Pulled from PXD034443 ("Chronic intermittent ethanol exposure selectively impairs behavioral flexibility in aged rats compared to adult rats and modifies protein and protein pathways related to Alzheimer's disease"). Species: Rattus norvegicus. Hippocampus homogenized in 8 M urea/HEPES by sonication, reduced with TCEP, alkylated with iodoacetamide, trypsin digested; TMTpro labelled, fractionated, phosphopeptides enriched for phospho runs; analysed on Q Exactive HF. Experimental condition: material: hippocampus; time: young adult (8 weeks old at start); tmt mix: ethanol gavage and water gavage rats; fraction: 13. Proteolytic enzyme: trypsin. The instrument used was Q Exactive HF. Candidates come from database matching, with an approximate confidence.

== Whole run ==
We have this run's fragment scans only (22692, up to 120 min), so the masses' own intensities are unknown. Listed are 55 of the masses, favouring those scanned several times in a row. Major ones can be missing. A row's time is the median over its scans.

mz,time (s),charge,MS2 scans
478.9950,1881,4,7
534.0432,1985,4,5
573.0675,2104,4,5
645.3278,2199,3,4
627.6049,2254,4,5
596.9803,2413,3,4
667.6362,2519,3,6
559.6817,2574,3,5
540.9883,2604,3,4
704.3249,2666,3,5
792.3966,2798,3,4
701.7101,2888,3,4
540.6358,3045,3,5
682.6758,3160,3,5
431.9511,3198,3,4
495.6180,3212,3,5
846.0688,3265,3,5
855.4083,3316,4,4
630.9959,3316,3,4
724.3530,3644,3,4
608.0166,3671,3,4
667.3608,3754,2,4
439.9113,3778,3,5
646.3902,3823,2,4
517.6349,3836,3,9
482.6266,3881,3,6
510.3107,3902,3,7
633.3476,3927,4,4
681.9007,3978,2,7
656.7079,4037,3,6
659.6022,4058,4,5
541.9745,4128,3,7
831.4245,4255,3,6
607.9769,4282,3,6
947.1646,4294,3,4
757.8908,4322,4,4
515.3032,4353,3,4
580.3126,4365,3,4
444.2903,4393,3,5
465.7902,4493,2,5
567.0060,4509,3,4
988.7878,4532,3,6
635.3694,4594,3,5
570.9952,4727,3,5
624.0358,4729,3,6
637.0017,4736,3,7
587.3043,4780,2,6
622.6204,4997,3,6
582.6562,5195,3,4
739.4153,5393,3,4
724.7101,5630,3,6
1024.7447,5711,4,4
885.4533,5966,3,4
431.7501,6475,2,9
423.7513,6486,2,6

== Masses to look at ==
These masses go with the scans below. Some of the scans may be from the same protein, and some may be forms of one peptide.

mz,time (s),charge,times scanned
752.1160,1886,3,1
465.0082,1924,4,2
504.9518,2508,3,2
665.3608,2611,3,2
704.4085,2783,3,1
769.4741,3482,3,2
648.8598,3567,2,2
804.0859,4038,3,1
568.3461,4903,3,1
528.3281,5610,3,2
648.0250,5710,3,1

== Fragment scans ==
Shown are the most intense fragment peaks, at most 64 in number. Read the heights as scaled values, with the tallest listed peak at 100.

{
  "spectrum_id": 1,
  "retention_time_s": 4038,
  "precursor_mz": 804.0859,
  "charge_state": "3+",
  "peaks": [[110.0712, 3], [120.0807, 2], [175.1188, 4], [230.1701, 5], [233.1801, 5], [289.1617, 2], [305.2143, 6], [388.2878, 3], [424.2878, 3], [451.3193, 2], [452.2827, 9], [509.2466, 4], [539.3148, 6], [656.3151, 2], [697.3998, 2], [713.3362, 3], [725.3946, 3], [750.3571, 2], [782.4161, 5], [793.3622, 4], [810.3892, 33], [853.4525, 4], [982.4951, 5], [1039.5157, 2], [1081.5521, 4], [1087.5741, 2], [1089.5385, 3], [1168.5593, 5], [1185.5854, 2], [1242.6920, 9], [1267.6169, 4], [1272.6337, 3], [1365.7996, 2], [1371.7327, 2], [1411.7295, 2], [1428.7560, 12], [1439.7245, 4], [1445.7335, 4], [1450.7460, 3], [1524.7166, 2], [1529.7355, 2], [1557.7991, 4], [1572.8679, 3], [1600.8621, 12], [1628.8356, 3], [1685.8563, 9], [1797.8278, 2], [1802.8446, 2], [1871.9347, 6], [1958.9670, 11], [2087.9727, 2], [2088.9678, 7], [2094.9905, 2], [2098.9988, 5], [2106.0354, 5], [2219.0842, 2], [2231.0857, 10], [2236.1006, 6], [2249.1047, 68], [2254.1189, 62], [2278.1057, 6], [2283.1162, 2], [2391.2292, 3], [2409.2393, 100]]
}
Interpreted peaks:
175.1188	y1+
289.1617	y3+
509.2466	y5+
656.3151	y6+
713.3362	y7+
810.3892	y8+
1242.6920	y9+
1371.7327	y10+
1428.7560	y11+
1557.7991	y12+
1628.8356	y13+
1685.8563	y14+
1871.9347	y15+
1958.9670	y16+
452.2827	b1+
539.3148	b2+
725.3946	b3+
782.4161	b4+
853.4525	b5+
982.4951	b6+
1039.5157	b7+
1168.5593	b8+
1600.8621	b9+
793.3622	y8-NH3+
1411.7295	y11-NH3+
1081.5521	b15-NH3++
424.2878	a1+
697.3998	a3+
1572.8679	a9+
120.0807	immonium F
305.2143	tag ion
Candidates:
* [TMTpro]-FSWGAEGQ[Deamidated]K[TMTpro]PGFGYGGR (very strong, 99%)

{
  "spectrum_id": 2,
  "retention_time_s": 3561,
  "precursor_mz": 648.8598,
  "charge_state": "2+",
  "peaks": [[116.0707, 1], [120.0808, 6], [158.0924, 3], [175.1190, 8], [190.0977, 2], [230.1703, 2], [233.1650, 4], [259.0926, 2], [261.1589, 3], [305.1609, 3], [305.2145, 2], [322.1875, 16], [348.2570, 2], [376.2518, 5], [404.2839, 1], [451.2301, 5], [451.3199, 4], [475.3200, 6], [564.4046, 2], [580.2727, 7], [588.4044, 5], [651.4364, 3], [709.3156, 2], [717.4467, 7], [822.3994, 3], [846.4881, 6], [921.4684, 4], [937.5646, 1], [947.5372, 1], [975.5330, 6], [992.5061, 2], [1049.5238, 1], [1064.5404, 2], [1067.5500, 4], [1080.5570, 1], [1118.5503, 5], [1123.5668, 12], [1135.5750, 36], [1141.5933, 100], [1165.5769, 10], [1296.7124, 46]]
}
Interpreted peaks:
175.1190	y1+
322.1875	y2+
451.2301	y3+
580.2727	y4+
709.3156	y5+
822.3994	y6+
921.4684	y7+
376.2518	b1+
475.3200	b2+
588.4044	b3+
717.4467	b4+
846.4881	b5+
975.5330	b6+
158.0924	y1-NH3+
305.1609	y2-NH3+
348.2570	a1+
947.5372	a6+
1296.7124	p+
120.0808	immonium F
305.2145	tag ion
Candidates:
* [TMTpro]-AVLEEEFR (very strong, 99%)

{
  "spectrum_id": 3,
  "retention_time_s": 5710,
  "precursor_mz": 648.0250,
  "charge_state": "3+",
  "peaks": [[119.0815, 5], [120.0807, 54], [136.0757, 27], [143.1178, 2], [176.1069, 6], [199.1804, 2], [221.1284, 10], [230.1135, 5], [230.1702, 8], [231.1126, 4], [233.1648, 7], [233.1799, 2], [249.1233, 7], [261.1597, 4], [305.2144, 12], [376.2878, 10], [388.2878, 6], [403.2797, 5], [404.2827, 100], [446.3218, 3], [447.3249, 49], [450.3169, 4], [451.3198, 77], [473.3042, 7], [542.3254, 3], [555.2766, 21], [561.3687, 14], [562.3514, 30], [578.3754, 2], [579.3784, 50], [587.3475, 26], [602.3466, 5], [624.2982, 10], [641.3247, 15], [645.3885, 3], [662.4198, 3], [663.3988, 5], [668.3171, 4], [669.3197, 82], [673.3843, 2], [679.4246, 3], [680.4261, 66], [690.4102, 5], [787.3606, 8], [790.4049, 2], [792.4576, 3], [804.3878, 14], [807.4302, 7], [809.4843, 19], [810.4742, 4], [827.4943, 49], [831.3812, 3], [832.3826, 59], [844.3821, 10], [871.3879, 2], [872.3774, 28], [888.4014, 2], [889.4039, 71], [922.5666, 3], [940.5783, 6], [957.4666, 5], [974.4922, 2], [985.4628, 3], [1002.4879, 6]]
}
Interpreted peaks:
451.3198	y1+
579.3784	y2+
680.4261	y3+
827.4943	y4+
940.5783	y5+
404.2827	b1+
555.2766	b2+
669.3197	b3+
832.3826	b4+
889.4039	b5+
1002.4879	b6+
561.3687	y2-H2O+
562.3514	y2-NH3+
662.4198	y3-H2O+
663.3988	y3-NH3+
809.4843	y4-H2O+
810.4742	y4-NH3+
922.5666	y5-H2O+
871.3879	b5-H2O+
872.3774	b5-NH3+
985.4628	b6-NH3+
376.2878	a1+
641.3247	a3+
804.3878	a4+
974.4922	a6+
221.1284	int. FT-CO
230.1135	int. TQ
231.1126	int. FT-H2O
233.1648	int. IF-CO
249.1233	int. FT
261.1597	int. IF
120.0807	immonium F
136.0757	immonium Y
305.2144	tag ion
Candidates:
* [TMTpro]-VC[Trioxidation]NYGLIFTQK[TMTpro] (strong, 90%)

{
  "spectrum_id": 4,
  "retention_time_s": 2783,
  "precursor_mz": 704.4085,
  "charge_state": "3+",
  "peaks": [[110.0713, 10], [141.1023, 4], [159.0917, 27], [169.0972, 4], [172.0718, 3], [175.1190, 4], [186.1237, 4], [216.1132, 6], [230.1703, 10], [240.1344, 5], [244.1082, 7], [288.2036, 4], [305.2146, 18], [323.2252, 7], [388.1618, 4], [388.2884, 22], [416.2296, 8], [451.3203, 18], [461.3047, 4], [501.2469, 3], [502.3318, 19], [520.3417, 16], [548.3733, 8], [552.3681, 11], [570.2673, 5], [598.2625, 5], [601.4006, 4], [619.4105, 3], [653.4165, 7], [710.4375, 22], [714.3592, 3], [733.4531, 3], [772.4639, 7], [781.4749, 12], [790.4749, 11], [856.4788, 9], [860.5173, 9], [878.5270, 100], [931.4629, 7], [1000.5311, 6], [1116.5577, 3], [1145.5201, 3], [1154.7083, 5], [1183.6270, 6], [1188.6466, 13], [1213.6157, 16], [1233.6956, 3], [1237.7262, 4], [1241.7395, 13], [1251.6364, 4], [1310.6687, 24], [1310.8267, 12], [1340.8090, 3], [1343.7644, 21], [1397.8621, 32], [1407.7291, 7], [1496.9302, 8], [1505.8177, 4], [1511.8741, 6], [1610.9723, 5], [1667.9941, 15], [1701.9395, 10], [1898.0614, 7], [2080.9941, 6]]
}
Interpreted peaks:
451.3203	y1+
552.3681	y2+
653.4165	y3+
710.4375	y4+
781.4749	y5+
878.5270	y6+
1310.8267	y7+
1397.8621	y8+
1496.9302	y9+
1610.9723	y10+
1667.9941	y11+
501.2469	b5+
714.3592	b7+
1233.6956	b9+
860.5173	y6-H2O+
240.1344	b3-H2O+
598.2625	b6-NH3+
141.1023	int. PA-CO
169.0972	int. PA
172.0718	int. GN
216.1132	int. GW-CO
244.1082	int. GW
388.1618	int. SGWG
502.3318	int. SK[TMTpro]-H2O
520.3417	int. SK[TMTpro]
601.4006	int. K[TMTpro]PA
619.4105	int. VSK[TMTpro]
733.4531	int. NVSK[TMTpro]
159.0917	immonium W
305.2146	tag ion
Candidates:
* LSGWGNVSK[TMTpro]PAGTTK[TMTpro] (very strong, 99%)

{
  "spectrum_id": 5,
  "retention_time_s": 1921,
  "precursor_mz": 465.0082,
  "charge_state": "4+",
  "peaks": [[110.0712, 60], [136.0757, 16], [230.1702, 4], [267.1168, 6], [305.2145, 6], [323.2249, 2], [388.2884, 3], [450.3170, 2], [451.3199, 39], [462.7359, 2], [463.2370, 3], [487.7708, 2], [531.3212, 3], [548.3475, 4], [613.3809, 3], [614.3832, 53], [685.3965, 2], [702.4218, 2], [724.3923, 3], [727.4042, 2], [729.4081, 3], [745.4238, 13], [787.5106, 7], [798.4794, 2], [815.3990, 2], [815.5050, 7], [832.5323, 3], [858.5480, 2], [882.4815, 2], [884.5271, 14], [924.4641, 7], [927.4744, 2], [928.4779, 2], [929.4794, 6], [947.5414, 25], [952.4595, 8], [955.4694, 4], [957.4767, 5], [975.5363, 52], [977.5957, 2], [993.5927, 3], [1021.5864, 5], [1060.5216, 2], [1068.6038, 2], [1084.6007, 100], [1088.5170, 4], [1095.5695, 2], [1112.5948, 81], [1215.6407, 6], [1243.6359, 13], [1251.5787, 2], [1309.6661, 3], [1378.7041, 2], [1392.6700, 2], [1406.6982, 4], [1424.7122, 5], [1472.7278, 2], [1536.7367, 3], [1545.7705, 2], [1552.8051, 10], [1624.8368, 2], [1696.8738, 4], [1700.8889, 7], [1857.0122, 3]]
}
Interpreted peaks:
451.3199	y1+
614.3832	y2+
745.4238	y3+
882.4815	y4+
1309.6661	y8+
548.3475	b2+
702.4218	b4+
815.5050	b5+
975.5363	b6+
1112.5948	b7+
1243.6359	b8+
1406.6982	b9+
531.3212	b2-NH3+
685.3965	b4-NH3+
798.4794	b5-NH3+
1095.5695	b7-NH3+
787.5106	a5+
947.5414	a6+
1084.6007	a7+
1215.6407	a8+
1378.7041	a9+
1857.0122	p+
110.0712	immonium H
136.0757	immonium Y
305.2145	tag ion
Candidates:
* [TMTpro]-SRPGLC[Carbamidomethyl]HMYK[TMTpro] (very strong, 99%)

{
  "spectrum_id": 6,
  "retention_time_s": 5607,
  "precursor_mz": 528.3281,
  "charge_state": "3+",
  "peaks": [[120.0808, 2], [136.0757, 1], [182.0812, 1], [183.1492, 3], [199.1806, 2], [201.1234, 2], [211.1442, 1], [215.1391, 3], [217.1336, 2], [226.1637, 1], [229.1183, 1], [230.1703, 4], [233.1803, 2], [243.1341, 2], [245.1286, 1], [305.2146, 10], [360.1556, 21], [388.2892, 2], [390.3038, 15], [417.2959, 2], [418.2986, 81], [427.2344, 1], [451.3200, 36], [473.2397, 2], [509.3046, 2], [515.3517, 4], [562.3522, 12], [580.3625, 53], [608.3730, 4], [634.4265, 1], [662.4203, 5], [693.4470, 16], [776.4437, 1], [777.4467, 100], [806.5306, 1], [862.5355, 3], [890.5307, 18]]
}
Interpreted peaks:
451.3200	y1+
226.1637	y1++
580.3625	y2+
693.4470	y3+
806.5306	y4+
418.2986	b1+
515.3517	b2+
662.4203	b3+
777.4467	b4+
890.5307	b5+
562.3522	y2-H2O+
390.3038	a1+
634.4265	a3+
862.5355	a5+
201.1234	int. DL-CO
215.1391	int. LE-CO
217.1336	int. PF-CO
229.1183	int. DL
243.1341	int. LE
245.1286	int. PF
360.1556	int. PFD
473.2397	int. PFDL
120.0808	immonium F
305.2146	tag ion
Candidates:
* [TMTpro]-IPFDLLEK[TMTpro] (very strong, 99%)

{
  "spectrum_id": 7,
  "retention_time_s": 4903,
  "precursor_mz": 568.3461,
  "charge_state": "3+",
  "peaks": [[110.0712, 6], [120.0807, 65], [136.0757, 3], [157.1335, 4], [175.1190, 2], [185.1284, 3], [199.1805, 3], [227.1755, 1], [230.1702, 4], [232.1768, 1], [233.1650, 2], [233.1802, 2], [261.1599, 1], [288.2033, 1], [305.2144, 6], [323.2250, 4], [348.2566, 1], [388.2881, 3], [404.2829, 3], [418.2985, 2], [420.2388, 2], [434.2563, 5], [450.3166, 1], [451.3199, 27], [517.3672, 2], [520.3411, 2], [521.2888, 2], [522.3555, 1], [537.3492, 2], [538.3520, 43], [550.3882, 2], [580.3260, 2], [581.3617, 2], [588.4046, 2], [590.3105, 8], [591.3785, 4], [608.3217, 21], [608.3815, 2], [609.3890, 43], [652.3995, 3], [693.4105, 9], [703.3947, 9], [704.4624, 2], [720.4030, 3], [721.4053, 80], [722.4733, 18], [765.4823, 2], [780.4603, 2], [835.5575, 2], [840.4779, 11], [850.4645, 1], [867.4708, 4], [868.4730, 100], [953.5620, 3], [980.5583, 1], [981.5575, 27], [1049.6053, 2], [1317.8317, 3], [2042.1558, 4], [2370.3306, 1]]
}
Interpreted peaks:
451.3199	y1+
538.3520	y2+
609.3890	y3+
722.4733	y4+
835.5575	y5+
721.4053	b4+
868.4730	b5+
981.5575	b6+
520.3411	y2-H2O+
591.3785	y3-H2O+
704.4624	y4-H2O+
703.3947	b4-H2O+
850.4645	b5-H2O+
693.4105	a4+
840.4779	a5+
953.5620	a6+
157.1335	int. LA-CO
185.1284	int. LA
199.1805	int. IL-CO
227.1755	int. IL
233.1650	int. FI-CO
261.1599	int. FI
120.0807	immonium F
305.2144	tag ion
Candidates:
* [TMTpro]-SLESFILASK[TMTpro] (weak, 50%)
* [TMTpro]-SLESFIALSK[TMTpro] (very weak, 25%)
These differ by one swap of neighbours.

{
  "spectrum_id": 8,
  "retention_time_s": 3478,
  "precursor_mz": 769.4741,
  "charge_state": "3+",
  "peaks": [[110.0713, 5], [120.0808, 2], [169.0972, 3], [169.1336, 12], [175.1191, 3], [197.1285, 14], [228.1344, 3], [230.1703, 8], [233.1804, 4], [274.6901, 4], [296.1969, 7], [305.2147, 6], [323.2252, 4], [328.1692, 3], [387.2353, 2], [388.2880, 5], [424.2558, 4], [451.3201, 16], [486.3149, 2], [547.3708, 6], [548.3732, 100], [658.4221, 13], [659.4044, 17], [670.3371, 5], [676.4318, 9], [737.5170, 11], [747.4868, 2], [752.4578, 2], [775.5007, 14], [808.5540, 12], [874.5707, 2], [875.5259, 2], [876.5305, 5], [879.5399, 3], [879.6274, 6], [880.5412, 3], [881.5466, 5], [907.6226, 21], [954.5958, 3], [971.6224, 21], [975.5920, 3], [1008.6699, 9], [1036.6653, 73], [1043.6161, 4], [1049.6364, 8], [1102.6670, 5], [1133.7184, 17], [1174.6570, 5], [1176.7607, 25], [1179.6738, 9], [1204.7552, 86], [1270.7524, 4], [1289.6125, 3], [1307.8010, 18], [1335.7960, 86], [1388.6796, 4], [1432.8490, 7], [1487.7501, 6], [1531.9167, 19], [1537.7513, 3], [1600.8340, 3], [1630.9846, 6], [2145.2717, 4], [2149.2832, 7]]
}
Interpreted peaks:
451.3201	y1+
548.3732	y2+
274.6901	y2++
676.4318	y3+
775.5007	y4+
874.5707	y5+
971.6224	y6+
486.3149	y6++
1102.6670	y7+
1270.7524	y9+
737.5170	b1+
808.5540	b2+
907.6226	b3+
1036.6653	b4+
1133.7184	b5+
1204.7552	b6+
1335.7960	b7+
1432.8490	b8+
1531.9167	b9+
1630.9846	b10+
658.4221	y3-H2O+
659.4044	y3-NH3+
954.5958	y6-NH3+
879.6274	a3+
1008.6699	a4+
1176.7607	a6+
1307.8010	a7+
169.0972	int. PA
169.1336	int. PV-CO
197.1285	int. PV
228.1344	int. VQ
296.1969	int. PVV
328.1692	int. MPV
424.2558	int. PVVQ
305.2147	tag ion
Candidates:
* [TMTpro]-K[TMTpro]AVEPAMPVVQPK[TMTpro] (very strong, 99%)

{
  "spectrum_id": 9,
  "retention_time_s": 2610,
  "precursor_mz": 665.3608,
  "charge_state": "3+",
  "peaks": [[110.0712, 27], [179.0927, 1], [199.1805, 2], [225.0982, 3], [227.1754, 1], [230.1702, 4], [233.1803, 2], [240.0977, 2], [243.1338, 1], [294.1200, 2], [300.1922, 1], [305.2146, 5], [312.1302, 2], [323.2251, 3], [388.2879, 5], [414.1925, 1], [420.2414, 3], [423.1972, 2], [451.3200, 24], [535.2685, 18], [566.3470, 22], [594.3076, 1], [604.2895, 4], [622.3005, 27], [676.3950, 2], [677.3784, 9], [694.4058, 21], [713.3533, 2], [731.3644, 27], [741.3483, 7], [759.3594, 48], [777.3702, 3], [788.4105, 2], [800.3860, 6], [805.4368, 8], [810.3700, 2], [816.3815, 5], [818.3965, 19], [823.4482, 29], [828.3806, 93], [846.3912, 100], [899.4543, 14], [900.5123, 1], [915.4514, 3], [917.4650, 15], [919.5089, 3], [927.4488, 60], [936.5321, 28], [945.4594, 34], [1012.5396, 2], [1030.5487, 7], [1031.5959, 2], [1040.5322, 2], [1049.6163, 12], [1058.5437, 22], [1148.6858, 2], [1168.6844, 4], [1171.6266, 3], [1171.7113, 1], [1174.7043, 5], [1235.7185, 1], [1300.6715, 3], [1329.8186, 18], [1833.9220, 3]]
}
Interpreted peaks:
451.3200	y1+
566.3470	y2+
694.4058	y3+
823.4482	y4+
936.5321	y5+
1049.6163	y6+
1148.6858	y7+
1235.7185	y8+
420.2414	b1+
535.2685	b2+
622.3005	b3+
759.3594	b4+
846.3912	b5+
945.4594	b6+
1058.5437	b7+
1171.6266	b8+
1300.6715	b9+
676.3950	y3-H2O+
677.3784	y3-NH3+
805.4368	y4-H2O+
919.5089	y5-NH3+
604.2895	b3-H2O+
741.3483	b4-H2O+
828.3806	b5-H2O+
927.4488	b6-H2O+
1040.5322	b7-H2O+
594.3076	a3+
731.3644	a4+
818.3965	a5+
917.4650	a6+
1030.5487	a7+
199.1805	int. IL-CO
225.0982	int. SH
227.1754	int. IL
243.1338	int. LE
294.1200	int. SHS-H2O
300.1922	int. SVI
312.1302	int. SHS
110.0712	immonium H
305.2146	tag ion
Candidates:
* [TMTpro]-DDSHSVILEQDK[TMTpro] (very strong, 99%)

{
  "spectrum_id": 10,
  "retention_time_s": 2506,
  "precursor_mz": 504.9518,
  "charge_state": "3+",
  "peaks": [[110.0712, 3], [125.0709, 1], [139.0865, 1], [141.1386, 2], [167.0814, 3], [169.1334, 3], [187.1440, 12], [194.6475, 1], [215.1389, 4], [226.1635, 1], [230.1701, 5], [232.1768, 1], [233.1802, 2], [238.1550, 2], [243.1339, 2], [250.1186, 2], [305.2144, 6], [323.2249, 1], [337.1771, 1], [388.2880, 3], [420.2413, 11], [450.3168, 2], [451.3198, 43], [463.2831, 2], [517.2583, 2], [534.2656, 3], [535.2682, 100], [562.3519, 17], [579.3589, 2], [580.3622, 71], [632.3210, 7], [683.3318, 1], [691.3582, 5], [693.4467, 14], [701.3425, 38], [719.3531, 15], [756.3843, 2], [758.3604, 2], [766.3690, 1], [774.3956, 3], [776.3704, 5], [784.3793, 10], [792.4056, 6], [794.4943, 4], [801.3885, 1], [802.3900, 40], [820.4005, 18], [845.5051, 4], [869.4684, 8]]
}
Interpreted peaks:
451.3198	y1+
226.1635	y1++
580.3622	y2+
693.4467	y3+
794.4943	y4+
420.2413	b1+
535.2682	b2+
632.3210	b3+
719.3531	b4+
820.4005	b5+
562.3519	y2-H2O+
517.2583	b2-H2O+
701.3425	b4-H2O+
802.3900	b5-H2O+
691.3582	a4+
792.4056	a5+
187.1440	int. TI-CO
215.1389	int. TI
243.1339	int. IE
305.2144	tag ion
Candidates:
* [TMTpro]-DDPSTIEK[TMTpro] (very strong, 99%)

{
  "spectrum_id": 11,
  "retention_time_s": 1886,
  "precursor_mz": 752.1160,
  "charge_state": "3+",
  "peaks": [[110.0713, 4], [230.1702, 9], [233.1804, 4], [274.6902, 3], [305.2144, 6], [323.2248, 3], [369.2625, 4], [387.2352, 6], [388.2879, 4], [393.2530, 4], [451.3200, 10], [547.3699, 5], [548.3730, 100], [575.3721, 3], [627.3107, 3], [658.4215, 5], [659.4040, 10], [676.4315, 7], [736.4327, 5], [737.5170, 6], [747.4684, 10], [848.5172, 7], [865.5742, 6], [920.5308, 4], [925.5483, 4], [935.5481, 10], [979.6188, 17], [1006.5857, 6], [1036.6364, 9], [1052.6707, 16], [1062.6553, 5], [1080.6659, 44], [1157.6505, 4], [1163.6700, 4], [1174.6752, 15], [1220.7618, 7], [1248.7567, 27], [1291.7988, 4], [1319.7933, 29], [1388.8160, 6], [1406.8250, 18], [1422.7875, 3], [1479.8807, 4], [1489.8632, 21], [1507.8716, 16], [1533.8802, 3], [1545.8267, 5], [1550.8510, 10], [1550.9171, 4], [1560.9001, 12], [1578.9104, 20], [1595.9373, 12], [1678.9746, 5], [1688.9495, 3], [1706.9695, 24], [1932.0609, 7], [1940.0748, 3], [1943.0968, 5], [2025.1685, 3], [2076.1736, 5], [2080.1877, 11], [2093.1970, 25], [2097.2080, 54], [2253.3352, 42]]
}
Interpreted peaks:
451.3200	y1+
548.3730	y2+
274.6902	y2++
676.4315	y3+
747.4684	y4+
848.5172	y5+
935.5481	y6+
1006.5857	y7+
1174.6752	y9+
737.5170	b1+
369.2625	b1++
865.5742	b2+
979.6188	b3+
1080.6659	b4+
1248.7567	b6+
1319.7933	b7+
1406.8250	b8+
1507.8716	b9+
1578.9104	b10+
1706.9695	b11+
658.4215	y3-H2O+
659.4040	y3-NH3+
1157.6505	y9-NH3+
1062.6553	b4-H2O+
1388.8160	b8-H2O+
1489.8632	b9-H2O+
1560.9001	b10-H2O+
1688.9495	b11-H2O+
1052.6707	a4+
1220.7618	a6+
1291.7988	a7+
1479.8807	a9+
1550.9171	a10+
1678.9746	a11+
305.2144	tag ion
Candidates:
* [TMTpro]-K[TMTpro]QNTPAASTAQPK[TMTpro] (very strong, 99%)

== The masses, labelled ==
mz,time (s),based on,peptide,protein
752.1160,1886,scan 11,[TMTpro]-K[TMTpro]QNTPAASTAQPK[TMTpro],Cc2d1a
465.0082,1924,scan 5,[TMTpro]-SRPGLC[Carbamidomethyl]HMYK[TMTpro],Mbp
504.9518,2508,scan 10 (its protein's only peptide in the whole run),[TMTpro]-DDPSTIEK[TMTpro],Cdc42 (rests on one peptide)
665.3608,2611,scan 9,[TMTpro]-DDSHSVILEQDK[TMTpro],Ncoa7
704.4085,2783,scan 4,LSGWGNVSK[TMTpro]PAGTTK[TMTpro],Gigyf2
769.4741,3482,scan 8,[TMTpro]-K[TMTpro]AVEPAMPVVQPK[TMTpro],Cc2d1a
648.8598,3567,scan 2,[TMTpro]-AVLEEEFR,Rogdi
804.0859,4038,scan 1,[TMTpro]-FSWGAEGQ[Deamidated]K[TMTpro]PGFGYGGR,Mbp
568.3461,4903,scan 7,[TMTpro]-SLESFILASK[TMTpro] (only a guess),-
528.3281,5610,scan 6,[TMTpro]-IPFDLLEK[TMTpro],Gigyf2
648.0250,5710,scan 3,[TMTpro]-VC[Trioxidation]NYGLIFTQK[TMTpro],Vdac3

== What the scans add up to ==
- Scans 1 and 5: 2 peptides of Myelin basic protein (Mbp, P02688). These scans cover residues 76-85 and 138-154 of its 195 residues.
- Scans 4 and 6: 2 peptides of GRB10 interacting GYF protein 2 (Gigyf2, A0A096MKC0). These scans cover residues 58-65 and 988-1002 of its 1307 residues.
- Scans 8 and 11: 2 peptides of Coiled-coil and C2 domain-containing protein 1A (Cc2d1a, A0A8L2QP71). These scans cover residues 114-126 and 444-456 of its 942 residues.